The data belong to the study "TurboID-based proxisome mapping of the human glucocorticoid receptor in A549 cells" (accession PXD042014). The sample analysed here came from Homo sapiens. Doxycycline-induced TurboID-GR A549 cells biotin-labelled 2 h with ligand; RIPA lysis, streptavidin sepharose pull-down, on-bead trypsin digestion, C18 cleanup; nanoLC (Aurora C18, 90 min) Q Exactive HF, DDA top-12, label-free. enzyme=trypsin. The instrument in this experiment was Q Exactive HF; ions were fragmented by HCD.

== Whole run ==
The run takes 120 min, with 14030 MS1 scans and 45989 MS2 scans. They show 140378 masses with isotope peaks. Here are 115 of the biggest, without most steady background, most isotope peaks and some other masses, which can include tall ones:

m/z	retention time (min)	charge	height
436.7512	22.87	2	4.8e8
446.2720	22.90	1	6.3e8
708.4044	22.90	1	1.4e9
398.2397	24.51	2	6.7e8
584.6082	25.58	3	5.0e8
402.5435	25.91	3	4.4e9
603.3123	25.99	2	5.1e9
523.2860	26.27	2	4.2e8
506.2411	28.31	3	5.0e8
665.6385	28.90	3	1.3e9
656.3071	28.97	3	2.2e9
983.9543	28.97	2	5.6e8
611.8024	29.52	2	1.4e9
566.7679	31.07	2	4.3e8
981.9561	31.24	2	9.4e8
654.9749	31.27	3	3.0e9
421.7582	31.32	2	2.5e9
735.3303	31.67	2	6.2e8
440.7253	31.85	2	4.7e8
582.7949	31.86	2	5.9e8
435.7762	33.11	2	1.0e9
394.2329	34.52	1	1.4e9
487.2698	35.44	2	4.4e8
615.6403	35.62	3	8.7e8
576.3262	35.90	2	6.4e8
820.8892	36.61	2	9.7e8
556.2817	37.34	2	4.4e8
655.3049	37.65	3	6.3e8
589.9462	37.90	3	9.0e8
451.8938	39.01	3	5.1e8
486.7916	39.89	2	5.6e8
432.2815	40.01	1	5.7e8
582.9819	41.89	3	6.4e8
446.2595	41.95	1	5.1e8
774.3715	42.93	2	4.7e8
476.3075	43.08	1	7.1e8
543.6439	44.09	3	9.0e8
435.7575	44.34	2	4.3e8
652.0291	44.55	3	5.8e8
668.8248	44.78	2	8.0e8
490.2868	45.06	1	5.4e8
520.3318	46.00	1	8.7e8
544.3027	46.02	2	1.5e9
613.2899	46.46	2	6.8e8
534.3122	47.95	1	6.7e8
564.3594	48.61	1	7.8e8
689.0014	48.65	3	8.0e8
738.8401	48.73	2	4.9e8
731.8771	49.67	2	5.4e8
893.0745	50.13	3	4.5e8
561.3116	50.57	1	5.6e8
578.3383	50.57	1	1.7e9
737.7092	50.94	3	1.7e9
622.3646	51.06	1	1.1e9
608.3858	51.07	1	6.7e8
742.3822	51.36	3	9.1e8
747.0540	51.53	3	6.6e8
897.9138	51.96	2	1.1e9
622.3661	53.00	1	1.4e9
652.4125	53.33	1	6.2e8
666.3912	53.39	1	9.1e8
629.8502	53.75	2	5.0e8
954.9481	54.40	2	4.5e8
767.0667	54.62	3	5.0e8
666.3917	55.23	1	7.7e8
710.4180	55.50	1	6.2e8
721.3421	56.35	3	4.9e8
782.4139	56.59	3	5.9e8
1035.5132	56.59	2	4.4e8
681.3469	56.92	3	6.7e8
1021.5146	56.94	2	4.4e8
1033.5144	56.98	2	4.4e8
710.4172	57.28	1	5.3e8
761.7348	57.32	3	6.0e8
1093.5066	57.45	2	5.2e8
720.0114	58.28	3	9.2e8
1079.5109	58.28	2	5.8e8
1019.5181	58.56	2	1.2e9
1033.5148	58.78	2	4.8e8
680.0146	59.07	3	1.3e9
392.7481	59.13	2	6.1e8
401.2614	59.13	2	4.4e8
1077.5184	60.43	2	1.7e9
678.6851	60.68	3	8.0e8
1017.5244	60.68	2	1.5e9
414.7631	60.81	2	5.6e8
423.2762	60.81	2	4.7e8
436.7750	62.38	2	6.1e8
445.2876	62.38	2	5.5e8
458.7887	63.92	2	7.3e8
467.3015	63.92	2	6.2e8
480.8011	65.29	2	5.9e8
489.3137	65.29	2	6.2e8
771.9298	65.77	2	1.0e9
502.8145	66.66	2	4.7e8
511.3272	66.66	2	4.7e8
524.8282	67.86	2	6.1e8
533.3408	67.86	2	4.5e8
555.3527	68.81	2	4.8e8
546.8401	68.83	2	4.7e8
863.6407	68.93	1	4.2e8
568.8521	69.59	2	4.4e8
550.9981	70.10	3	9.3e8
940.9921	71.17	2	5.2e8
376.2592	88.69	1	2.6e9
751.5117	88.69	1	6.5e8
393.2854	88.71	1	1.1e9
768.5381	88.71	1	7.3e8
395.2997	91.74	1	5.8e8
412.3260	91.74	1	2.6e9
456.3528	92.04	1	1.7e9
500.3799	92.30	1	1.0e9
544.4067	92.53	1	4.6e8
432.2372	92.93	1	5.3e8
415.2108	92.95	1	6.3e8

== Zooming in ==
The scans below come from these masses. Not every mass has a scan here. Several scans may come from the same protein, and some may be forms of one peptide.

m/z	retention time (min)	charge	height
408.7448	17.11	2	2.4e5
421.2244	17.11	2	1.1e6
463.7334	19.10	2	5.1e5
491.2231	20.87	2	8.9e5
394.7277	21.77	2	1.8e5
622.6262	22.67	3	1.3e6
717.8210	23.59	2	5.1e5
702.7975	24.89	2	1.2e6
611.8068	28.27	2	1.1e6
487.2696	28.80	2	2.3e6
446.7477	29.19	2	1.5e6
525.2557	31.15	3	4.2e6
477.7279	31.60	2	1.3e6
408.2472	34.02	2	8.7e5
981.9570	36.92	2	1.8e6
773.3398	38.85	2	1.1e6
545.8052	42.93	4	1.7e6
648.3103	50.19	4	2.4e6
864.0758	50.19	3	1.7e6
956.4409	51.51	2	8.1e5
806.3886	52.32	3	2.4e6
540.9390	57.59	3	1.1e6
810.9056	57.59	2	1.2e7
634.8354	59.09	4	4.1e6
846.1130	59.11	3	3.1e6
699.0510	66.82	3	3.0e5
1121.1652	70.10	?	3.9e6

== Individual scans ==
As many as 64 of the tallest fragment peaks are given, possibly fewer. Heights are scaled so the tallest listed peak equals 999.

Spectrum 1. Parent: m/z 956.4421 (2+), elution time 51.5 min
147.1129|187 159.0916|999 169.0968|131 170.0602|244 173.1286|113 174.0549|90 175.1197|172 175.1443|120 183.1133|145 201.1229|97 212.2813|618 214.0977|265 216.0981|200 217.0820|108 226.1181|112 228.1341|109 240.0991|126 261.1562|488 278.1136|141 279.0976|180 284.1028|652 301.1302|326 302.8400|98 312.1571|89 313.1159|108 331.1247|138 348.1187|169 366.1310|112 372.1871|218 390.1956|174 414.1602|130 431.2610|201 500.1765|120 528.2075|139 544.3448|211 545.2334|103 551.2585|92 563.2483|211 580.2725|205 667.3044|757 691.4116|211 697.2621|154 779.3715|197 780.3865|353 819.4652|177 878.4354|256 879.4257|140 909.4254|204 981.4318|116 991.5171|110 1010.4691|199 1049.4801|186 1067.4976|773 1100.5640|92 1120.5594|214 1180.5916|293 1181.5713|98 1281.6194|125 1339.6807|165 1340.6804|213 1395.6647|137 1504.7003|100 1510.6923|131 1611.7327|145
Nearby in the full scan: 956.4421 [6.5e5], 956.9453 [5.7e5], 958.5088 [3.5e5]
Fragment matches: 147.1129 (y1), 261.1562 (y2), 390.1956 (y3), 580.2725 (y4), 667.3044 (y5), 780.3865 (y6), 909.4254 (y7), 1010.4691 (y8), 1067.4976 (y9), 1180.5916 (y10), 1281.6194 (y11), 1395.6647 (y12), 1510.6923 (y13), 1611.7327 (y14), 301.1302 (b2), 372.1871 (y3-H2O), 563.2483 (y4-NH3), 1049.4801 (y9-H2O), 284.1028 (b2-NH3), 500.1765 (b4-NH3), 1504.7003 (b13-H2O), 173.1286 (int. IS-CO), 183.1133 (int. IS-H2O), 201.1229 (int. IS), 216.0981 (int. NT), 217.0820 (int. TD), 278.1136 (int. SW(+3.99)), 313.1159 (int. NTD-H2O), 331.1247 (int. NTD), 159.0916 (imm(W))
Putative IDs: {"WNTDNTLGTEISW(+3.99)ENK": 0.90}
Source protein: Non-selective voltage-gated ion channel VDAC3 (VDAC3, Q9Y277)

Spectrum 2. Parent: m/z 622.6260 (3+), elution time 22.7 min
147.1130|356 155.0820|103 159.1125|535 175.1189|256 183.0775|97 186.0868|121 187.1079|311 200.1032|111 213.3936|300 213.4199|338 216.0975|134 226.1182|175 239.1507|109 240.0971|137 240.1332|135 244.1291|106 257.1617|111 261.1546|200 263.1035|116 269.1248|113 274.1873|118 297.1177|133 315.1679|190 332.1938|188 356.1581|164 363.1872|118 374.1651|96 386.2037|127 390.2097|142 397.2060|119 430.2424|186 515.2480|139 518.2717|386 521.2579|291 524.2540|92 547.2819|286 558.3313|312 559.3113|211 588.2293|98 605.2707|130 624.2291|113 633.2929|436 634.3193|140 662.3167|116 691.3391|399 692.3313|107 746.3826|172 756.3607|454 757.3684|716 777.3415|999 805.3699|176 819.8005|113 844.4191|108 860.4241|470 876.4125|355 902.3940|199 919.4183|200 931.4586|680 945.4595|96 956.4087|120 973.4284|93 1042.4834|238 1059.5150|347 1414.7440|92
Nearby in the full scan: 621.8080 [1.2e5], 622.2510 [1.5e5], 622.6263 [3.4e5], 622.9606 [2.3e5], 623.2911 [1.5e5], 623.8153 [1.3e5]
Fragment matches: 147.1130 (y1), 261.1546 (y2), 332.1938 (y3), 547.2819 (y5), 634.3193 (y6), 691.3391 (y7), 919.4183 (y9), 257.1617 (b2), 386.2037 (b3), 515.2480 (b4), 662.3167 (b5), 777.3415 (b6), 876.4125 (b7), 244.1291 (y2-NH3), 315.1679 (y3-NH3), 902.3940 (y9-NH3), 973.4284 (y10-NH3), 239.1507 (b2-H2O), 240.1332 (b2-NH3), 374.1651 (int. SSQA)
Putative IDs: {"KQEEFDVANNGSSQANK": 0.99}
Source protein: Tripeptidyl-peptidase 2 (TPP2, P29144)

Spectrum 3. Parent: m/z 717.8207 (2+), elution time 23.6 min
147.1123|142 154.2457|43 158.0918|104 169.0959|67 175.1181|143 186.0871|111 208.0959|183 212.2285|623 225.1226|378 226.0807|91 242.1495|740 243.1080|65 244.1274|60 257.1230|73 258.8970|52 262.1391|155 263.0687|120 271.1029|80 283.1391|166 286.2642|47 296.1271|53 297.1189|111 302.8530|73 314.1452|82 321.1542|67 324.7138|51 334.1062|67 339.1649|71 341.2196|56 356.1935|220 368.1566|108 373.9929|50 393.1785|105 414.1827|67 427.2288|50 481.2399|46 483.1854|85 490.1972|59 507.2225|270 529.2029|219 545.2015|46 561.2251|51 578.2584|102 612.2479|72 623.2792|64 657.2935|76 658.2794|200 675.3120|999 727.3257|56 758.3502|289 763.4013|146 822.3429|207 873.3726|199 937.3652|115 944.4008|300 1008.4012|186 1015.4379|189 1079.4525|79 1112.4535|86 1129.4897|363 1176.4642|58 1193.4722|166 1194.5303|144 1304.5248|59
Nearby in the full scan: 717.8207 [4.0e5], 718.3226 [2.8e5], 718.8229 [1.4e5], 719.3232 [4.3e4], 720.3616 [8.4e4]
Fragment matches: 147.1123 (y1), 262.1391 (y2), 393.1785 (y3), 507.2225 (y4), 578.2584 (y5), 675.3120 (y6), 822.3429 (y7), 937.3652 (y8), 1008.4012 (y9), 1079.4525 (y10), 242.1495 (b2), 356.1935 (b3), 427.2288 (b4), 244.1274 (y2-H2O), 490.1972 (y4-NH3), 657.2935 (y6-H2O), 658.2794 (y6-NH3), 758.3502 (y7-CH4SO), 873.3726 (y8-CH4SO), 1129.4897 (y11-CH4SO), 1176.4642 (y11-NH3), 1304.5248 (y12-NH3), 225.1226 (b2-NH3), 339.1649 (b3-NH3), 481.2399 (b5-NH3), 158.0918 (int. NA-CO), 169.0959 (int. PA), 186.0871 (int. NA), 243.1080 (int. QN), 257.1230 (int. NAA), 263.0687 (int. DM(+15.99)), 283.1391 (int. PAN), 314.1452 (int. QNA), 334.1062 (int. ADM(+15.99)), 414.1827 (int. PANM), 529.2029 (int. PANMD)
Putative IDs: {"LQNAADM(+15.99)PANMDK": 0.99}
Source protein: Cytosolic purine 5'-nucleotidase (NT5C2, P49902)

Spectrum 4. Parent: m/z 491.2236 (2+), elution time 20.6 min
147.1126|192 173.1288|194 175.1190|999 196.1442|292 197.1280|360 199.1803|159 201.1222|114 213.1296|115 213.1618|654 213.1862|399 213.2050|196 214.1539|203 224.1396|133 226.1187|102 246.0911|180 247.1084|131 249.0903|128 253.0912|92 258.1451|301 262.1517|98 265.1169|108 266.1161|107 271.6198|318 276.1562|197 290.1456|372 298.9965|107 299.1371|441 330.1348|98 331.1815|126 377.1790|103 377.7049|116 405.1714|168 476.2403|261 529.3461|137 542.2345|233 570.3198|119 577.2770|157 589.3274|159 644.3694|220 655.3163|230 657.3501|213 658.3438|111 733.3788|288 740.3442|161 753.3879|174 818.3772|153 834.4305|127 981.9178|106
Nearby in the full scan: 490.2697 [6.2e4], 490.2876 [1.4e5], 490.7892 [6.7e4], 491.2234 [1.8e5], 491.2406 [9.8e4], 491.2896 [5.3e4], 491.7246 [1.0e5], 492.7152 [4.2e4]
Fragment matches: 175.1190 (y1), 290.1456 (y2), 405.1714 (y3), 542.2345 (y4), 271.6198 (y4++), 655.3163 (y5), 818.3772 (y6), 577.2770 (b4), 299.1371 (a2)
Putative IDs: {"YYLHDDR": 0.99}
Source protein: Thyroid hormone receptor-associated protein 3 (THRAP3, Q9Y2W1)

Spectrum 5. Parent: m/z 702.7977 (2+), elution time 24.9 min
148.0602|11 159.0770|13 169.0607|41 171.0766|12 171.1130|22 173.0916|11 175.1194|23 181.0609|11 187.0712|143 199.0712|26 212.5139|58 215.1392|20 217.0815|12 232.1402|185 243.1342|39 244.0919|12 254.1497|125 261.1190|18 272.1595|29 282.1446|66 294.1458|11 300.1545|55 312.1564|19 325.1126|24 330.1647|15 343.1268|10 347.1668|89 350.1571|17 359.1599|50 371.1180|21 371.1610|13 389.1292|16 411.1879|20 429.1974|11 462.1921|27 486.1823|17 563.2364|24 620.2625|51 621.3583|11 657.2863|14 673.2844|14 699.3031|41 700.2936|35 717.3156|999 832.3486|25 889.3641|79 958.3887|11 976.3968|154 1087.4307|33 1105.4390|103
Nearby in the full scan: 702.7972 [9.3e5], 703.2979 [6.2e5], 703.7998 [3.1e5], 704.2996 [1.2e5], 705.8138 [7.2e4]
Fragment matches: 175.1194 (y1), 232.1402 (y2), 347.1668 (y3), 462.1921 (y4), 563.2364 (y5), 620.2625 (y6), 717.3156 (y7), 359.1599 (y7++), 832.3486 (y8), 889.3641 (y9), 976.3968 (y10), 1105.4390 (y11), 187.0712 (b2), 300.1545 (b3), 429.1974 (b4), 699.3031 (y7-H2O), 700.2936 (y7-NH3), 350.1571 (y7-H2O++), 958.3887 (y10-H2O), 1087.4307 (y11-H2O), 169.0607 (b2-H2O), 282.1446 (b3-H2O), 411.1879 (b4-H2O), 159.0770 (a2), 272.1595 (a3), 171.1130 (int. GI), 199.0712 (int. ES-H2O), 215.1392 (int. IE-CO), 217.0815 (int. ES), 243.1342 (int. IE), 312.1564 (int. IES-H2O), 330.1647 (int. IES), 389.1292 (int. ESGD), 486.1823 (int. PGTDD)
Putative IDs: {"EGIESGDPGTDDGR": 0.99}
Source protein: Aspartyl/asparaginyl beta-hydroxylase (ASPH, Q12797)

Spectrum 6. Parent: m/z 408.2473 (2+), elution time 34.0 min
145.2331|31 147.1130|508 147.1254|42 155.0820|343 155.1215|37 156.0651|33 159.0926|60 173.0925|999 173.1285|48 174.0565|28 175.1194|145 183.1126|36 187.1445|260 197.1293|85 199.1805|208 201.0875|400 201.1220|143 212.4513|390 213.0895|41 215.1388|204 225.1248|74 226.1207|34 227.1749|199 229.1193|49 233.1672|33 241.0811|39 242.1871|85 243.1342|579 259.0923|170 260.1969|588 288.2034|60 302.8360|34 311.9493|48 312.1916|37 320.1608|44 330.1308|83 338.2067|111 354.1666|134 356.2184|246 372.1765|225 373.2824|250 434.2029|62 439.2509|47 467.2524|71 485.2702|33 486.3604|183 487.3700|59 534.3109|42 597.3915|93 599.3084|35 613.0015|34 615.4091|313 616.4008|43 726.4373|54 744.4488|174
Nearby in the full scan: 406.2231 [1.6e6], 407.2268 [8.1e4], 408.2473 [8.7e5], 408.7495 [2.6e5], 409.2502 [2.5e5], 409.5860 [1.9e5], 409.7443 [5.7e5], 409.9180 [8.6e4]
Fragment matches: 147.1130 (y1), 260.1969 (y2), 373.2824 (y3), 486.3604 (y4), 615.4091 (y5), 744.4488 (y6), 201.0875 (b2), 330.1308 (b3), 242.1871 (y2-H2O), 597.3915 (y5-H2O), 726.4373 (y6-H2O), 173.0925 (a2), 199.1805 (int. LL-CO), 215.1388 (int. EL-CO), 225.1248 (int. EL-H2O), 227.1749 (int. LL), 241.0811 (int. EE-H2O), 243.1342 (int. EL), 259.0923 (int. EE), 338.2067 (int. ELL-H2O), 354.1666 (int. EEL-H2O), 356.2184 (int. ELL), 372.1765 (int. EEL)
Putative IDs: {"AEELLLK": 0.85, "AEELILK": 0.05, "AEEILIK": 0.05}
Leucine and isoleucine cannot be told apart here.
Source protein: Caspase-6 (CASP6, P55212) (or a close relative)

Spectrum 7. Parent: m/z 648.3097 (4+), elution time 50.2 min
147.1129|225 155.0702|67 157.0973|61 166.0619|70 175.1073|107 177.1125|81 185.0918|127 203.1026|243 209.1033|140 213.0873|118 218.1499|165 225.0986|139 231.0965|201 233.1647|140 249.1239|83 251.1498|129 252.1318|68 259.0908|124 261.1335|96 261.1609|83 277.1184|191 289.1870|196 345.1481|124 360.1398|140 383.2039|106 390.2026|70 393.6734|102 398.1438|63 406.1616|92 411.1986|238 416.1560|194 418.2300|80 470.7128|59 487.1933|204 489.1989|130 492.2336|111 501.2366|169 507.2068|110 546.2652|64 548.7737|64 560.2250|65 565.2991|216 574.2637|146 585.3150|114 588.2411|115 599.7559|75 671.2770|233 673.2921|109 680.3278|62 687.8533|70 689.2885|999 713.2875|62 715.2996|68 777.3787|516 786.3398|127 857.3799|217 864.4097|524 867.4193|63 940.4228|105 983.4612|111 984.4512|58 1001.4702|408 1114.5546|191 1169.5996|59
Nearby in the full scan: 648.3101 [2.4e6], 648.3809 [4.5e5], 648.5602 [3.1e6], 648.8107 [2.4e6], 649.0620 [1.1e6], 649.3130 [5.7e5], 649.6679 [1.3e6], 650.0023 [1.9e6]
Fragment matches: 147.1129 (y1), 218.1499 (y2), 289.1870 (y3), 418.2300 (y4), 565.2991 (y5), 680.3278 (y6), 777.3787 (y7), 864.4097 (y8), 1001.4702 (y9), 501.2366 (y9++), 1114.5546 (y10), 687.8533 (y12++), 867.4193 (y15++), 203.1026 (b2), 411.1986 (b4), 574.2637 (b5), 689.2885 (b6), 345.1481 (b6++), 786.3398 (b7), 393.6734 (b7++), 857.3799 (b8), 983.4612 (y9-H2O), 984.4512 (y9-NH3), 492.2336 (y9-H2O++), 548.7737 (y10-H2O++), 185.0918 (b2-H2O), 671.2770 (b6-H2O), 940.4228 (b9-H2O), 470.7128 (b9-H2O++), 599.7559 (b11-H2O++), 673.2921 (b12-H2O++), 175.1073 (a2), 383.2039 (a4), 546.2652 (a5), 209.1033 (int. AH), 213.0873 (int. DP), 225.0986 (int. HS), 231.0965 (int. TE), 233.1647 (int. FI-CO), 249.1239 (int. EF-CO), 251.1498 (int. IH), 259.0908 (int. EE), 261.1609 (int. FI), 277.1184 (int. EF), 360.1398 (int. TEE), 390.2026 (int. EFI), 406.1616 (int. EEF), 416.1560 (int. HYD), 487.1933 (int. AHYD), 489.1989 (int. PDFE), 507.2068 (int. TEEF)
Putative IDs: {"TTAHYDPATEEFIIHSPDFEAAK": 0.99}
Source protein: Peroxisomal acyl-coenzyme A oxidase 3 (ACOX3, O15254)

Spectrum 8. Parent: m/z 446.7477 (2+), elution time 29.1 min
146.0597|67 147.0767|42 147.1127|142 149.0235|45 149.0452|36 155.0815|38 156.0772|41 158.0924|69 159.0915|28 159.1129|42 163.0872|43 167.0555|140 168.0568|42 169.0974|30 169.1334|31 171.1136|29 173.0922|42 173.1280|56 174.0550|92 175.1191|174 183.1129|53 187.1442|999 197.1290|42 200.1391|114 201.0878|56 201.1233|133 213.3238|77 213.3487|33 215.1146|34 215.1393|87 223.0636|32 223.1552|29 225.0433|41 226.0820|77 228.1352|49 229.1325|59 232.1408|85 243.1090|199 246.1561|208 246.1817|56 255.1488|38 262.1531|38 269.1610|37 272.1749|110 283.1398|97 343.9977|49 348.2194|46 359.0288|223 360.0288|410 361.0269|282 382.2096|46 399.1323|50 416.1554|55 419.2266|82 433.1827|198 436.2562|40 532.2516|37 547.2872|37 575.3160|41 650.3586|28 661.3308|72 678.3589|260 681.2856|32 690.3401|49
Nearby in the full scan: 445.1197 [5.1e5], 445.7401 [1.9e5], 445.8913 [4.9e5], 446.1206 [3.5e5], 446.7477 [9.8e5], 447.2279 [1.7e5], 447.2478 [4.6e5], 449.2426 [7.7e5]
Fragment matches: 147.1127 (y1), 246.1817 (y2), 436.2562 (y3), 678.3589 (y5), 215.1393 (b2), 419.2266 (y3-NH3), 547.2872 (y4-NH3), 661.3308 (y5-NH3), 197.1290 (b2-H2O), 187.1442 (a2), 433.1827 (int. NQW(+3.99)), 532.2516 (int. NQW(+3.99)V), 159.0915 (imm(W))
Putative IDs: {"TINQW(+3.99)VK": 0.90}
Source protein: Leukocyte elastase inhibitor (SERPINB1, P30740)

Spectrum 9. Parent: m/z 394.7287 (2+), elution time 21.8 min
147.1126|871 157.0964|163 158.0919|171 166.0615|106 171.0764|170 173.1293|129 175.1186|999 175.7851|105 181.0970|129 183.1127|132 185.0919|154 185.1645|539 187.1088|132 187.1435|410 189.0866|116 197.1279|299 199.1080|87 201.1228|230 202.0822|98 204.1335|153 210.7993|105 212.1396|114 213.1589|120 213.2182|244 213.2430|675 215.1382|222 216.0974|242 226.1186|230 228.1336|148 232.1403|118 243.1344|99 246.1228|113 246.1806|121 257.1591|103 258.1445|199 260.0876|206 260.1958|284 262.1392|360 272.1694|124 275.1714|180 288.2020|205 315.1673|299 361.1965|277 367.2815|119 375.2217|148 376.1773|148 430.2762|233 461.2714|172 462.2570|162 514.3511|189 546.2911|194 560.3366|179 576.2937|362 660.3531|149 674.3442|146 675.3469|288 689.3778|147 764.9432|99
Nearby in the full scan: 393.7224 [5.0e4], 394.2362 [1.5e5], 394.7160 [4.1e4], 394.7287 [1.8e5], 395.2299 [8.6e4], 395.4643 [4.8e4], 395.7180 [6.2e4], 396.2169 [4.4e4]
Fragment matches: 147.1126 (y1), 262.1392 (y2), 375.2217 (y3), 462.2570 (y4), 576.2937 (y5), 689.3778 (y6), 213.1589 (b2), 185.1645 (a2), 315.1673 (int. LNS)
Putative IDs: {"VLNSLDK": 0.90, "VLTAEQK": 0.05}
The evidence is split between these peptides.
Source protein: Elongation factor-like GTPase 1 (EFL1, Q7Z2Z2)

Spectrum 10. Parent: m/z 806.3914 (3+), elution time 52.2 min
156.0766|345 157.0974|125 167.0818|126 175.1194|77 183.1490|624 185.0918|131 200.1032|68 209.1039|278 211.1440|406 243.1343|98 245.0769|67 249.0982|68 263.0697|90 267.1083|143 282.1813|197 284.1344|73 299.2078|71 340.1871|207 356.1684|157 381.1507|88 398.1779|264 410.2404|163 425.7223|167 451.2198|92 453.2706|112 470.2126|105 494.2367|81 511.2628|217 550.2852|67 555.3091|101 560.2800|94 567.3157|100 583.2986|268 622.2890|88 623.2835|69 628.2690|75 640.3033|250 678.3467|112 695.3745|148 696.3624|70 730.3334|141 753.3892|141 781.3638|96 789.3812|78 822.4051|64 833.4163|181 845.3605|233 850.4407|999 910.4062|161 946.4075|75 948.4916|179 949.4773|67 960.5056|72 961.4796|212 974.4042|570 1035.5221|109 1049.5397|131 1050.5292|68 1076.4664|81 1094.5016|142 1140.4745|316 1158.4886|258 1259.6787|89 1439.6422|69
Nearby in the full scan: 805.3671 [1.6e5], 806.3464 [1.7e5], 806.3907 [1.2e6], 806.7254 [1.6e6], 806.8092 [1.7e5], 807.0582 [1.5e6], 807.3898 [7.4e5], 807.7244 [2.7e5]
Fragment matches: 156.0766 (y1), 284.1344 (y2), 398.1779 (y3), 511.2628 (y4), 640.3033 (y5), 753.3892 (y6), 850.4407 (y7), 425.7223 (y7++), 1049.5397 (y9), 1259.6787 (y11), 209.1039 (b2), 356.1684 (b3), 470.2126 (b5), 583.2986 (b6), 730.3334 (b7), 845.3605 (b8), 974.4042 (b9), 1158.4886 (b11), 628.2690 (b12++), 267.1083 (y2-NH3), 381.1507 (y3-NH3), 494.2367 (y4-NH3), 622.2890 (y5-H2O), 623.2835 (y5-NH3), 833.4163 (y7-NH3), 961.4796 (y8-NH3), 781.3638 (b8-CH4SO), 910.4062 (b9-CH4SO), 1140.4745 (b11-H2O), 946.4075 (a9), 157.0974 (int. PS-CO), 167.0818 (int. PS-H2O), 183.1490 (int. PL-CO), 185.0918 (int. PS), 200.1032 (int. AQ), 211.1440 (int. PL), 243.1343 (int. LE), 245.0769 (int. DE), 263.0697 (int. M(+15.99)D), 282.1813 (int. PLA), 340.1871 (int. PLE), 410.2404 (int. PLAQ), 453.2706 (int. PLEL), 567.3157 (int. PLELN), 695.3745 (int. PLELNQ)
Putative IDs: {"AHFGGIM(+15.99)DEPSPLAQPLELNQH": 0.99}
Source protein: Isoform 4 of Acetyl-CoA carboxylase 1 (ACACA, Q13085-4)

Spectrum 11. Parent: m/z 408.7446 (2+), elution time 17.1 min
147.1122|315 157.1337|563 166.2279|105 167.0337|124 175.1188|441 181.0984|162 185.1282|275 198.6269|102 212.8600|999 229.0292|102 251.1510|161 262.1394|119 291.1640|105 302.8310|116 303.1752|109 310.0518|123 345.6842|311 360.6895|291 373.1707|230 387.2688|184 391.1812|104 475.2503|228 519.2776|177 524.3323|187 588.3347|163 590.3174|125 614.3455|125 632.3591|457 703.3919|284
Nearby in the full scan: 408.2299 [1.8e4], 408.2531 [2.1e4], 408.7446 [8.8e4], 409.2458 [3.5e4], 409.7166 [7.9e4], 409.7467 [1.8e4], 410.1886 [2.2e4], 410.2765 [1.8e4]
Fragment matches: 147.1122 (y1), 262.1394 (y2), 391.1812 (y3), 519.2776 (y4), 632.3591 (y5), 703.3919 (y6), 185.1282 (b2), 373.1707 (y3-H2O), 614.3455 (y5-H2O), 157.1337 (a2)
Putative IDs: {"LALKEDK": 0.99}
Source protein: Myb-binding protein 1A (MYBBP1A, Q9BQG0)

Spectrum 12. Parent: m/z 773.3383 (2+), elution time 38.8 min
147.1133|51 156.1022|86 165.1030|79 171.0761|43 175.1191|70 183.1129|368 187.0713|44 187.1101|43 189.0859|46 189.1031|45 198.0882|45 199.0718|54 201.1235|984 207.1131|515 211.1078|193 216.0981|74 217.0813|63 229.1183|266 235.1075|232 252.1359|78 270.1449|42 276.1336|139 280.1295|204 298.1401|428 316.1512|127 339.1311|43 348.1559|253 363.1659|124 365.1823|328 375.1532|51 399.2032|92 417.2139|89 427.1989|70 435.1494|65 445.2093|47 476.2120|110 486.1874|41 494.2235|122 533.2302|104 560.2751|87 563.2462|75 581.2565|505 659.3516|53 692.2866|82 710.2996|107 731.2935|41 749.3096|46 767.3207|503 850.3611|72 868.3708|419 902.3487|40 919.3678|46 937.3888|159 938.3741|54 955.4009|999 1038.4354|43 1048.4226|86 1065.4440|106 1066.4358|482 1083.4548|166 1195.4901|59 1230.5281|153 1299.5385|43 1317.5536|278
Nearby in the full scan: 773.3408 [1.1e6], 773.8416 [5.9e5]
Fragment matches: 147.1133 (y1), 365.1823 (y2), 494.2235 (y3), 581.2565 (y4), 710.2996 (y5), 767.3207 (y6), 868.3708 (y7), 955.4009 (y8), 1083.4548 (y9), 1230.5281 (y10), 1317.5536 (y11), 229.1183 (b2), 316.1512 (b3), 348.1559 (y2-NH3), 476.2120 (y3-H2O), 563.2462 (y4-H2O), 692.2866 (y5-H2O), 749.3096 (y6-H2O), 850.3611 (y7-H2O), 937.3888 (y8-H2O), 938.3741 (y8-NH3), 1065.4440 (y9-H2O), 1066.4358 (y9-NH3), 533.2302 (y9-H2O++), 1299.5385 (y11-H2O), 211.1078 (b2-H2O), 298.1401 (b3-H2O), 445.2093 (b4-H2O), 201.1235 (a2), 171.0761 (int. ST-H2O), 187.0713 (int. GE), 189.0859 (int. ST), 198.0882 (int. QS-H2O), 199.0718 (int. ES-H2O), 207.1131 (int. SF-CO), 216.0981 (int. QS), 217.0813 (int. ES), 235.1075 (int. SF), 276.1336 (int. FQ), 363.1659 (int. SFQ), 375.1532 (int. STGE), 435.1494 (int. SEW(+31.99))
Putative IDs: {"EVSFQSTGESEW(+31.99)K": 0.90}
Source protein: Complement component 1 Q subcomponent-binding protein, mitochondrial (C1QBP, Q07021)

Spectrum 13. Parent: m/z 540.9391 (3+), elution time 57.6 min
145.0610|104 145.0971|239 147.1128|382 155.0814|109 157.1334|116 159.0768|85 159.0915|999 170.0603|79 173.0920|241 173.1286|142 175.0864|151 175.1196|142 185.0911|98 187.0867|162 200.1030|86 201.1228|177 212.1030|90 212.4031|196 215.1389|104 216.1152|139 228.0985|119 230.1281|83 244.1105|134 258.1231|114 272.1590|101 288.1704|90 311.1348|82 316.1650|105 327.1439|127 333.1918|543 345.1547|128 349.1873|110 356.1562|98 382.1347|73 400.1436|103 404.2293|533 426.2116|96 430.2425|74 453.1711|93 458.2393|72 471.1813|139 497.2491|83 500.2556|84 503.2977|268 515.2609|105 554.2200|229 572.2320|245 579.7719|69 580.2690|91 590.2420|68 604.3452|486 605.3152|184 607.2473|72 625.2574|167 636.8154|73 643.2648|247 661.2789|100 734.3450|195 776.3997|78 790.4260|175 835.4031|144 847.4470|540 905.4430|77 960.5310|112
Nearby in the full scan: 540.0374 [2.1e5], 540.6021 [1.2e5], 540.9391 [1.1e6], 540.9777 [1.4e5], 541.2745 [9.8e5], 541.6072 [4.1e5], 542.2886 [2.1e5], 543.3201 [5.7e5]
Fragment matches: 147.1128 (y1), 333.1918 (y2), 404.2293 (y3), 503.2977 (y4), 604.3452 (y5), 790.4260 (y6), 847.4470 (y7), 960.5310 (y8), 173.0920 (b2), 590.2420 (b7), 661.2789 (b8), 316.1650 (y2-NH3), 155.0814 (b2-H2O), 471.1813 (b6-H2O), 572.2320 (b7-H2O), 643.2648 (b8-H2O), 145.0971 (a2), 145.0610 (int. GS), 159.0768 (int. GT), 173.1286 (int. TV-CO), 201.1228 (int. TV), 216.1152 (int. GW-CO), 230.1281 (int. AW-CO), 244.1105 (int. GW), 258.1231 (int. AW), 272.1590 (int. TVA), 327.1439 (int. GWT-H2O), 345.1547 (int. GWT), 458.2393 (int. LGWT), 159.0915 (imm(W))
Putative IDs: {"ATDGSGTALGWTVAWK": 0.99}
Source protein: Streptavidin (P22629, Streptomyces avidinii), a common contaminant

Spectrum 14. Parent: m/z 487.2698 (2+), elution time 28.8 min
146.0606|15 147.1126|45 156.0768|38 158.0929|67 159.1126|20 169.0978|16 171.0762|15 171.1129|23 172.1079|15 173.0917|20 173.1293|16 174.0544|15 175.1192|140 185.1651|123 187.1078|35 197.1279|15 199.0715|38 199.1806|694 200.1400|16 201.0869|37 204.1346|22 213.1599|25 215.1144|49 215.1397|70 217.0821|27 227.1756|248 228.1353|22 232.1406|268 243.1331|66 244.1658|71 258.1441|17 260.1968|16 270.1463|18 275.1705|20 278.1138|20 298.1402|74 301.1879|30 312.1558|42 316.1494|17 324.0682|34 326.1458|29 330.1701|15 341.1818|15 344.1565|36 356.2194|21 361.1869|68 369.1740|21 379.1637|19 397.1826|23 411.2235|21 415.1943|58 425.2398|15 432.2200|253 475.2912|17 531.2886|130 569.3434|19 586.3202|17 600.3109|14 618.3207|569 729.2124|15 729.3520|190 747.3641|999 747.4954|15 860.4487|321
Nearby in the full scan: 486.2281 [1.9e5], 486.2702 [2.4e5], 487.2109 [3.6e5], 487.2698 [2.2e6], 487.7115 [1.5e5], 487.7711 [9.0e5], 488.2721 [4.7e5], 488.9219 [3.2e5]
Fragment matches: 175.1192 (y1), 232.1406 (y2), 361.1869 (y3), 432.2200 (y4), 531.2886 (y5), 618.3207 (y6), 747.3641 (y7), 860.4487 (y8), 227.1756 (b2), 356.2194 (b3), 158.0929 (y1-NH3), 215.1144 (y2-NH3), 344.1565 (y3-NH3), 415.1943 (y4-NH3), 600.3109 (y6-H2O), 729.3520 (y7-H2O), 425.2398 (b4-H2O), 199.1806 (a2), 159.1126 (int. SV-CO), 169.0978 (int. SV-H2O), 171.1129 (int. VA), 173.0917 (int. AE-CO), 187.1078 (int. SV), 199.0715 (int. ES-H2O), 201.0869 (int. AE), 215.1397 (int. LE-CO), 217.0821 (int. ES), 243.1331 (int. LE), 258.1441 (int. SVA), 298.1402 (int. ESV-H2O), 316.1494 (int. ESV)
Putative IDs: {"ILESVAEGR": 0.99}
Source protein: Probable ATP-dependent RNA helicase DDX41 (DDX41, Q9UJV9)

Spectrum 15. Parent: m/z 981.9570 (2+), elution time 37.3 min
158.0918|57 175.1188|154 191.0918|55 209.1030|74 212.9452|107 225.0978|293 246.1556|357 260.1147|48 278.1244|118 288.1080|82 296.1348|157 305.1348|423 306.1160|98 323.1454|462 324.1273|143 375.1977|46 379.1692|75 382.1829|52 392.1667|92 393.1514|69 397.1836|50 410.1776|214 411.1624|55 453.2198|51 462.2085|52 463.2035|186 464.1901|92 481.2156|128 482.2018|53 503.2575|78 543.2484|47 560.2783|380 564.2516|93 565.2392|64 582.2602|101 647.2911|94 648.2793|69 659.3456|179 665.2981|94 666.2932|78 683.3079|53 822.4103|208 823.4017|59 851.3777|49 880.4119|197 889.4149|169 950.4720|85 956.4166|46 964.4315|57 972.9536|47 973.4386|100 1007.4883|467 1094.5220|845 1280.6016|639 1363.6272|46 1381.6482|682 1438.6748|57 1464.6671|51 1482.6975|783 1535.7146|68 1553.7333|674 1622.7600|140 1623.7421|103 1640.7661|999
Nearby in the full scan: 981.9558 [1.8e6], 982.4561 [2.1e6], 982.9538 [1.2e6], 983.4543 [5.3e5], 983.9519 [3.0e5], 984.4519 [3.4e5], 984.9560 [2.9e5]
Fragment matches: 175.1188 (y1), 246.1556 (y2), 375.1977 (y3), 503.2575 (y5), 560.2783 (y6), 659.3456 (y7), 822.4103 (y8), 950.4720 (y9), 1007.4883 (y10), 1094.5220 (y11), 1280.6016 (y12), 1381.6482 (y13), 1482.6975 (y14), 1553.7333 (y15), 1640.7661 (y16), 889.4149 (y17++), 323.1454 (b3), 410.1776 (b4), 481.2156 (b5), 582.2602 (b6), 683.3079 (b7), 956.4166 (b9), 543.2484 (y6-NH3), 1363.6272 (y13-H2O), 1535.7146 (y15-H2O), 1622.7600 (y16-H2O), 1623.7421 (y16-NH3), 880.4119 (y17-H2O++), 305.1348 (b3-H2O), 306.1160 (b3-NH3), 392.1667 (b4-H2O), 393.1514 (b4-NH3), 463.2035 (b5-H2O), 464.1901 (b5-NH3), 564.2516 (b6-H2O), 565.2392 (b6-NH3), 665.2981 (b7-H2O), 851.3777 (b8-H2O), 158.0918 (a2), 382.1829 (a4), 453.2198 (a5), 972.9536 (parent-H2O++), 973.4386 (parent-NH3++), 209.1030 (int. AH), 225.0978 (int. HS), 278.1244 (int. AHS-H2O), 296.1348 (int. AHS), 397.1836 (int. HSAT)
Putative IDs: {"NAHSATTWSGQYVGGAEAR": 0.99}
Source protein: Streptavidin (P22629, Streptomyces avidinii), a common contaminant

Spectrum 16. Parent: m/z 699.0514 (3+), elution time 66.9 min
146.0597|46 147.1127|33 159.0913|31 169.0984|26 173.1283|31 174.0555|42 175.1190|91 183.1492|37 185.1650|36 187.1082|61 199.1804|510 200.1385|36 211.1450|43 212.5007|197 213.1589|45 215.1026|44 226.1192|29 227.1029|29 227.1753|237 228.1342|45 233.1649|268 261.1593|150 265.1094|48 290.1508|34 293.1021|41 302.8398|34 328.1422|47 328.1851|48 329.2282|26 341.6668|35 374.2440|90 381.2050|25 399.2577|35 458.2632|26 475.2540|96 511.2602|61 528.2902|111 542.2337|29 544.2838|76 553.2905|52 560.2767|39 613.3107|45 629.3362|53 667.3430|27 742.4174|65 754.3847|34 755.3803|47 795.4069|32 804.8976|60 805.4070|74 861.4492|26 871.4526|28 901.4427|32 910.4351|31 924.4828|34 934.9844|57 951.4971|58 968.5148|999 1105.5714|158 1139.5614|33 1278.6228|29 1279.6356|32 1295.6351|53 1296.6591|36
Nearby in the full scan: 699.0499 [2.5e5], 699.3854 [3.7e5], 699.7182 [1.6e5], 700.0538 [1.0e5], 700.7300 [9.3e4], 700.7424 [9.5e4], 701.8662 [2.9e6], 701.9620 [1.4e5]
Fragment matches: 175.1190 (y1), 528.2902 (y4), 629.3362 (y5), 742.4174 (y6), 871.4526 (y7), 968.5148 (y8), 1105.5714 (y9), 553.2905 (y9++), 1295.6351 (y10), 755.3803 (y12++), 861.4492 (y14++), 934.9844 (y15++), 227.1753 (b2), 374.2440 (b3), 511.2602 (y4-NH3), 951.4971 (y8-NH3), 544.2838 (y9-H2O++), 1278.6228 (y10-NH3), 199.1804 (a2), 185.1650 (int. IV-CO), 187.1082 (int. VD-CO), 213.1589 (int. IV), 215.1026 (int. VD), 226.1192 (int. PQ), 227.1029 (int. PE), 233.1649 (int. IF-CO), 261.1593 (int. IF), 290.1508 (int. VW(+3.99)), 328.1422 (int. W(+3.99)H), 328.1851 (int. IVD), 475.2540 (int. FIVD), 542.2337 (int. DVW(+3.99)H), 159.0913 (imm(W)), 1279.6356 (y10-NH3 13C)
Putative IDs: {"LIFIVDVW(+3.99)HPELTPQQR": 0.90}
Source protein: Aspartyl/asparaginyl beta-hydroxylase (ASPH, Q12797)

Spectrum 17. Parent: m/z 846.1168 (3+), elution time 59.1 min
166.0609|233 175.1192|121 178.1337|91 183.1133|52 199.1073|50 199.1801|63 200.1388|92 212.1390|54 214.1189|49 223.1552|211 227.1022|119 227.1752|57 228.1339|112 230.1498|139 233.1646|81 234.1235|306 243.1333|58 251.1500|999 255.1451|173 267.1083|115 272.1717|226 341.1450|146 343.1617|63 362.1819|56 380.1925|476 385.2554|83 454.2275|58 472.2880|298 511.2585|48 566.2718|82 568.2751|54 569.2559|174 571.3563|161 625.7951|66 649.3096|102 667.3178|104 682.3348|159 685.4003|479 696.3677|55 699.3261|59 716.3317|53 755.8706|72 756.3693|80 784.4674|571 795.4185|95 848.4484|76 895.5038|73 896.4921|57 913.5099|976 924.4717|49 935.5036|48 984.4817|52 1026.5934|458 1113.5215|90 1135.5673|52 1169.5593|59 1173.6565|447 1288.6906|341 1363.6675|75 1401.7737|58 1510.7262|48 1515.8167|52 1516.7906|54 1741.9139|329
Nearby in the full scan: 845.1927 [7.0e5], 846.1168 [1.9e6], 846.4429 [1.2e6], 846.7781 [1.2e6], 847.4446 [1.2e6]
Fragment matches: 175.1192 (y1), 272.1717 (y2), 385.2554 (y3), 472.2880 (y4), 571.3563 (y5), 685.4003 (y6), 784.4674 (y7), 913.5099 (y8), 1026.5934 (y9), 1173.6565 (y10), 1288.6906 (y11), 1401.7737 (y12), 1515.8167 (y13), 1741.9139 (y15), 935.5036 (y16++), 251.1500 (b2), 380.1925 (b3), 566.2718 (b4), 667.3178 (b5), 795.4185 (b6), 511.2585 (b8++), 568.2751 (b9++), 1363.6675 (b11), 682.3348 (b11++), 1510.7262 (b12), 755.8706 (b12++), 255.1451 (y2-NH3), 228.1339 (y4-NH3++), 895.5038 (y8-H2O), 896.4921 (y8-NH3), 362.1819 (b3-H2O), 649.3096 (b5-H2O), 223.1552 (a2), 199.1073 (int. PE-CO), 212.1390 (int. TK-H2O), 214.1189 (int. VN), 227.1022 (int. PE), 230.1498 (int. TK), 243.1333 (int. IE), 267.1083 (int. HE), 341.1450 (int. PEN), 343.1617 (int. NLD), 454.2275 (int. PENL), 569.2559 (int. PENLD), 756.3693 (b12++ 13C)
Putative IDs: {"LHEWTKPENLDFIEVNVSLPR": 0.90}
Source protein: Leukocyte elastase inhibitor (SERPINB1, P30740)

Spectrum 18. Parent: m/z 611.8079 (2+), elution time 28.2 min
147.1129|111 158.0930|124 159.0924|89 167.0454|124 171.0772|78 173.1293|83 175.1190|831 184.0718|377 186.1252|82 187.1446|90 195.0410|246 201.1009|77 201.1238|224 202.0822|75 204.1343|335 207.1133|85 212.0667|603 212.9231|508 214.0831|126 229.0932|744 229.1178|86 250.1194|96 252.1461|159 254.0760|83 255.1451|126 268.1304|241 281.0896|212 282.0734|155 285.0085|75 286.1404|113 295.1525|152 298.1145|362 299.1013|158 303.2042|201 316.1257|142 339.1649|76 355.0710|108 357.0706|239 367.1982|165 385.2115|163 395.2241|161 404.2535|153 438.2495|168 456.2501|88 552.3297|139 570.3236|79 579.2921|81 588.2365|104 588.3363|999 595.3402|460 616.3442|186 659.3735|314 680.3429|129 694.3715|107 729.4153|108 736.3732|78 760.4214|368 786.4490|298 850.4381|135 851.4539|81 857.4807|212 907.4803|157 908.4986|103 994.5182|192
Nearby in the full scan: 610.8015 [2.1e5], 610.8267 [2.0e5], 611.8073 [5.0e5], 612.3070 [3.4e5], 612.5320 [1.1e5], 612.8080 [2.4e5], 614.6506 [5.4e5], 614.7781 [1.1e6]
Fragment matches: 147.1129 (y1), 204.1343 (y2), 303.2042 (y3), 404.2535 (y4), 588.3363 (y6), 659.3735 (y7), 760.4214 (y8), 994.5182 (y10), 229.0932 (b2), 316.1257 (b3), 186.1252 (y2-H2O), 570.3236 (y6-H2O), 212.0667 (b2-NH3), 298.1145 (b3-H2O), 299.1013 (b3-NH3), 201.1009 (a2), 268.1304 (int. PST-H2O), 286.1404 (int. PST), 385.2115 (int. PSTV)
Putative IDs: {"NNSFTAPSTVGK": 0.99}
Source protein: Poly(A)-specific ribonuclease PARN (PARN, O95453)

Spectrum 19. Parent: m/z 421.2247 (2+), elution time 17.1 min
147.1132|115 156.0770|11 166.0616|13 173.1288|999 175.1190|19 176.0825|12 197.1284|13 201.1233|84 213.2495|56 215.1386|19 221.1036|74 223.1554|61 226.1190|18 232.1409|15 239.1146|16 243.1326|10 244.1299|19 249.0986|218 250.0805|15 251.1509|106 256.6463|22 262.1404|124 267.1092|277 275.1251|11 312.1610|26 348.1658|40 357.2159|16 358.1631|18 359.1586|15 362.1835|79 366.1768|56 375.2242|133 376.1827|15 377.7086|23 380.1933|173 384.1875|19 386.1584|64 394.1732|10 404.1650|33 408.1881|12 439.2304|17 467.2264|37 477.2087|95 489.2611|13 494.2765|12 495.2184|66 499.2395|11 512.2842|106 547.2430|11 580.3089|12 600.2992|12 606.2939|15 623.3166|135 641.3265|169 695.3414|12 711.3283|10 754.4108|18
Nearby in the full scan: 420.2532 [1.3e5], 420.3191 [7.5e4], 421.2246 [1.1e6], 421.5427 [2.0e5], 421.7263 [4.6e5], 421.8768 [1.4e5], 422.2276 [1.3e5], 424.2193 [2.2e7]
Fragment matches: 147.1132 (y1), 262.1404 (y2), 375.2242 (y3), 512.2842 (y4), 256.6463 (y4++), 641.3265 (y5), 754.4108 (y6), 377.7086 (y6++), 201.1233 (b2), 467.2264 (b4), 580.3089 (b5), 695.3414 (b6), 244.1299 (y2-H2O), 357.2159 (y3-H2O), 494.2765 (y4-H2O), 623.3166 (y5-H2O), 173.1288 (a2), 439.2304 (a4), 215.1386 (int. IE-CO), 223.1554 (int. HL-CO), 239.1146 (int. EH-CO), 243.1326 (int. IE), 249.0986 (int. EH-H2O), 251.1509 (int. HL), 267.1092 (int. EH), 362.1835 (int. IEH-H2O), 366.1768 (int. HLD), 380.1933 (int. IEH), 495.2184 (int. EHLD)
Putative IDs: {"SIEHLDK": 0.99}
Source protein: Protein MEMO1 (MEMO1, Q9Y316)

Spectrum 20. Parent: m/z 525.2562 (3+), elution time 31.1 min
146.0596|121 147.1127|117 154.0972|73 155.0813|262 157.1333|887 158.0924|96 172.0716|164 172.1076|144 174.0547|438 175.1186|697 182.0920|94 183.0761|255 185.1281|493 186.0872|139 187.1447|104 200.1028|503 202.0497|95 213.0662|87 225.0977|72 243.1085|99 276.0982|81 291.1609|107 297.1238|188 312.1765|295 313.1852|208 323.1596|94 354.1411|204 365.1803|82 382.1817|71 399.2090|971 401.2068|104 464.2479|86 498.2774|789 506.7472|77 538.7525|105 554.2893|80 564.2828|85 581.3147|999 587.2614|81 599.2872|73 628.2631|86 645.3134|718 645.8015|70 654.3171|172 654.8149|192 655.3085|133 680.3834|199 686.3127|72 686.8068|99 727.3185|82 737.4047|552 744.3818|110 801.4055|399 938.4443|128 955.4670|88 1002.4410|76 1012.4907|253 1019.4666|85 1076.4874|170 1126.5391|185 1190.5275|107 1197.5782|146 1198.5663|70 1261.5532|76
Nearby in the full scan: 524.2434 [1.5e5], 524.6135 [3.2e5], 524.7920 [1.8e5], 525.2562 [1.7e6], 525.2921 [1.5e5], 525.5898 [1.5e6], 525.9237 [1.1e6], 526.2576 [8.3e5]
Fragment matches: 175.1186 (y1), 312.1765 (y2), 399.2090 (y3), 498.2774 (y4), 645.3134 (y5), 323.1596 (y5++), 744.3818 (y6), 801.4055 (y7), 401.2068 (y7++), 1019.4666 (y8), 538.7525 (y9++), 1190.5275 (y10), 1261.5532 (y11), 185.1281 (b2), 313.1852 (b3), 1076.4874 (b10), 158.0924 (y1-NH3), 382.1817 (y3-NH3), 581.3147 (y5-CH4SO), 291.1609 (y5-CH4SO++), 680.3834 (y6-CH4SO), 737.4047 (y7-CH4SO), 955.4670 (y8-CH4SO), 1002.4410 (y8-NH3), 1012.4907 (y9-CH4SO), 506.7472 (y9-CH4SO++), 1126.5391 (y10-CH4SO), 587.2614 (y10-NH3++), 1197.5782 (y11-CH4SO), 686.3127 (y12-H2O++), 686.8068 (y12-NH3++), 157.1333 (a2), 172.0716 (int. NG), 172.1076 (int. AQ-CO), 186.0872 (int. AN), 200.1028 (int. AQ), 225.0977 (int. SH), 243.1085 (int. ANG), 276.0982 (int. GW(+31.99))
Putative IDs: {"LAQANGW(+31.99)GVM(+15.99)VSHR": 0.90}
Source protein: Alpha-enolase (ENO1, P06733)

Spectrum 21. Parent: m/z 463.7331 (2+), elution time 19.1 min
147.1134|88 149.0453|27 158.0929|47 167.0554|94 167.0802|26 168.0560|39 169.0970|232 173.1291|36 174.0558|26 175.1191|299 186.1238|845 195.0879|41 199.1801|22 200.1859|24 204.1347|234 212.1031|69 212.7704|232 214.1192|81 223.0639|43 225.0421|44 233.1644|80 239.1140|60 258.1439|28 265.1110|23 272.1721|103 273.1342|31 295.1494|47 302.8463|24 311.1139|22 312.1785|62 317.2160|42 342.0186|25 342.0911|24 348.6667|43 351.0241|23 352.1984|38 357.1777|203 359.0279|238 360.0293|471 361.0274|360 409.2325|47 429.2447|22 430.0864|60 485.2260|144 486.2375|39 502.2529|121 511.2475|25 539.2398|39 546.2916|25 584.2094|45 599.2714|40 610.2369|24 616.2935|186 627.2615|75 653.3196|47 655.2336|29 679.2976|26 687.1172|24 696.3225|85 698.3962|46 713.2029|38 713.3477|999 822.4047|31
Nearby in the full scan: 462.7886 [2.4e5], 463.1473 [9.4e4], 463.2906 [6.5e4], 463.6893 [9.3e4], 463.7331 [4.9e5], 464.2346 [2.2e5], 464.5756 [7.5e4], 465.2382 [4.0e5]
Fragment matches: 175.1191 (y1), 312.1785 (y2), 502.2529 (y3), 616.2935 (y4), 713.3477 (y5), 357.1777 (y5++), 214.1192 (b2), 158.0929 (y1-NH3), 295.1494 (y2-NH3), 485.2260 (y3-NH3), 599.2714 (y4-NH3), 696.3225 (y5-NH3), 348.6667 (y5-NH3++), 186.1238 (a2), 212.1031 (int. PN), 539.2398 (int. PNW(+3.99)H)
Putative IDs: {"NVPNW(+3.99)HR": 0.90}
Source protein: GTP-binding nuclear protein Ran (RAN, P62826)

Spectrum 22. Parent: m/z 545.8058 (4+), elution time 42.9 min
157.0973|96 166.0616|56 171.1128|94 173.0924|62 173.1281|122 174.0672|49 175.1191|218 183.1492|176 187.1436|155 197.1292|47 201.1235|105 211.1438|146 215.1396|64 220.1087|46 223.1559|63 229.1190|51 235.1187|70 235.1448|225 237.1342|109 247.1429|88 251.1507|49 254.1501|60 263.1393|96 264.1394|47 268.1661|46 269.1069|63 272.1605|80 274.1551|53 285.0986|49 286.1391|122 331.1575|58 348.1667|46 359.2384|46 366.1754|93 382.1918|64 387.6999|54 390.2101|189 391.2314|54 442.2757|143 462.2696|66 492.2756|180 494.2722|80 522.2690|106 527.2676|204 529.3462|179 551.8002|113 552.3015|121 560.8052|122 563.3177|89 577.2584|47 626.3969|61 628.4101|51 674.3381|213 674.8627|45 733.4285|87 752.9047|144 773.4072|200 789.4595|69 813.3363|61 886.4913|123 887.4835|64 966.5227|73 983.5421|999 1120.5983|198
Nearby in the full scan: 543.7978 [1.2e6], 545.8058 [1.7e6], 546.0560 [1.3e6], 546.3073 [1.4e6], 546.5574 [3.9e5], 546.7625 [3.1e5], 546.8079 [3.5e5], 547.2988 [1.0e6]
Fragment matches: 175.1191 (y1), 390.2101 (y3), 527.2676 (y4), 264.1394 (y4++), 674.3381 (y5), 773.4072 (y6), 886.4913 (y7), 983.5421 (y8), 492.2756 (y8++), 1120.5983 (y9), 560.8052 (y9++), 674.8627 (y11++), 752.9047 (y13++), 391.2314 (b3), 462.2696 (b4), 563.3177 (b5), 733.4285 (b7), 966.5227 (y8-NH3), 551.8002 (y9-H2O++), 274.1551 (b2-H2O), 887.4835 (b16-NH3++), 157.0973 (int. GV), 171.1128 (int. VA), 173.0924 (int. AT), 183.1492 (int. PL-CO), 187.1436 (int. TL-CO), 197.1292 (int. TL-H2O), 201.1235 (int. VE-CO), 211.1438 (int. PL), 215.1396 (int. TL), 229.1190 (int. VE), 235.1187 (int. HP), 235.1448 (int. YV-CO), 237.1342 (int. VH), 247.1429 (int. VF), 254.1501 (int. VAT-H2O), 263.1393 (int. YV), 272.1605 (int. VAT), 286.1391 (int. GVE), 348.1667 (int. EVH-H2O), 366.1754 (int. EVH), 552.3015 (y9-H2O++ 13C)
Putative IDs: {"KYVATLGVEVHPLVFHTNR": 0.99}
Source protein: GTP-binding nuclear protein Ran (RAN, P62826)

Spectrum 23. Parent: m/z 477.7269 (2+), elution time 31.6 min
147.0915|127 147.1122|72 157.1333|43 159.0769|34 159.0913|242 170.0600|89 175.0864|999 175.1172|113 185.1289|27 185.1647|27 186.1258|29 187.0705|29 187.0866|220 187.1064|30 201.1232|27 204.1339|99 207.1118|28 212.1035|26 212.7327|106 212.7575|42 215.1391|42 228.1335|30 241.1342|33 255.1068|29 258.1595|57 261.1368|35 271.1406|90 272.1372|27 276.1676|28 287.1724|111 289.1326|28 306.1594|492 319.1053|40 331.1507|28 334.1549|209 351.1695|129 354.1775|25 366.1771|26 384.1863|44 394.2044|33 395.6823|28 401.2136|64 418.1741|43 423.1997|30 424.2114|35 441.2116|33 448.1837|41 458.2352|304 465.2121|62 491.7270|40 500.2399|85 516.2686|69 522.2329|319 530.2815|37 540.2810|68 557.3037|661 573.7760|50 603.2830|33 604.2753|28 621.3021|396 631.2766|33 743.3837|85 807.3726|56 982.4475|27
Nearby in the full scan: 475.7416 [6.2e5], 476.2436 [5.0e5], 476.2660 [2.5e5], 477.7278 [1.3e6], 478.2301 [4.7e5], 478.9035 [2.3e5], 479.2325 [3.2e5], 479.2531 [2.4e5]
Fragment matches: 147.1122 (y1), 204.1339 (y2), 351.1695 (y3), 465.2121 (y4), 522.2329 (y5), 621.3021 (y6), 807.3726 (y7), 334.1549 (b2), 187.1064 (y2-NH3), 287.1724 (y3-CH4SO), 401.2136 (y4-CH4SO), 448.1837 (y4-NH3), 458.2352 (y5-CH4SO), 557.3037 (y6-CH4SO), 604.2753 (y6-NH3), 743.3837 (y7-CH4SO), 395.6823 (y7-NH3++), 306.1594 (a2), 271.1406 (int. VGN), 319.1053 (int. GNM(+15.99)), 418.1741 (int. VGNM(+15.99)), 159.0913 (imm(W))
Putative IDs: {"FWVGNM(+15.99)GK": 0.99}
Source protein: Peroxisomal acyl-coenzyme A oxidase 3 (ACOX3, O15254)

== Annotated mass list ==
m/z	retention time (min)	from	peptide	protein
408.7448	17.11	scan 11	LALKEDK	MYBBP1A
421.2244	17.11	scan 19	SIEHLDK	MEMO1
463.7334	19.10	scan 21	NVPNW(+3.99)HR	RAN
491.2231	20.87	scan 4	YYLHDDR	THRAP3
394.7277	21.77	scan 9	VLNSLDK	EFL1
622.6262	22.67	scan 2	KQEEFDVANNGSSQANK	TPP2
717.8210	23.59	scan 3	LQNAADM(+15.99)PANMDK	NT5C2
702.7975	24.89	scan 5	EGIESGDPGTDDGR	ASPH
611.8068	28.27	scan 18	NNSFTAPSTVGK	PARN
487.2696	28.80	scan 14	ILESVAEGR	DDX41
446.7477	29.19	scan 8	TINQW(+3.99)VK	SERPINB1
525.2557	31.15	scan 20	LAQANGW(+31.99)GVM(+15.99)VSHR	ENO1
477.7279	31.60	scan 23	FWVGNM(+15.99)GK	ACOX3
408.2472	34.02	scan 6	AEELLLK	CASP6 (or a close relative)
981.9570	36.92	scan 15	NAHSATTWSGQYVGGAEAR	Streptavidin (P22629) of Streptomyces avidinii, a contaminant
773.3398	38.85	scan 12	EVSFQSTGESEW(+31.99)K	C1QBP
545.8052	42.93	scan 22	KYVATLGVEVHPLVFHTNR	RAN
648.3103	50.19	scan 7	TTAHYDPATEEFIIHSPDFEAAK	ACOX3
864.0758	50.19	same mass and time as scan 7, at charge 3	TTAHYDPATEEFIIHSPDFEAAK	ACOX3
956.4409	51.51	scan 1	WNTDNTLGTEISW(+3.99)ENK	VDAC3
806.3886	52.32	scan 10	AHFGGIM(+15.99)DEPSPLAQPLELNQH	ACACA
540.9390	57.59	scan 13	ATDGSGTALGWTVAWK	Streptavidin (P22629) of Streptomyces avidinii, a contaminant
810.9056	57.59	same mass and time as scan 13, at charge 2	ATDGSGTALGWTVAWK	Streptavidin (P22629) of Streptomyces avidinii, a contaminant
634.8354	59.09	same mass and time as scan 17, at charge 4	LHEWTKPENLDFIEVNVSLPR	SERPINB1
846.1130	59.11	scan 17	LHEWTKPENLDFIEVNVSLPR	SERPINB1
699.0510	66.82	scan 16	LIFIVDVW(+3.99)HPELTPQQR	ASPH
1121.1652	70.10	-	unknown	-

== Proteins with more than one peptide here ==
- Scans 5 and 16: 2 peptides of Aspartyl/asparaginyl beta-hydroxylase (ASPH, Q12797). These scans cover residues 513-526 and 736-752 of its 758 residues.
- Scans 7 and 23: 2 peptides of Peroxisomal acyl-coenzyme A oxidase 3 (ACOX3, O15254). These scans cover residues 172-202 of its 700 residues.
- Scans 8 and 17: 2 peptides of Leukocyte elastase inhibitor (SERPINB1, P30740). These scans cover residues 131-137 and 255-275 of its 379 residues.
- Scans 13 and 15: 2 peptides of Streptavidin (P22629, Streptomyces avidinii), a common contaminant. These scans cover residues 89-104 and 109-127 of its 183 residues.
- Scans 21 and 22: 2 peptides of GTP-binding nuclear protein Ran (RAN, P62826). These scans cover residues 38-56 and 100-106 of its 216 residues.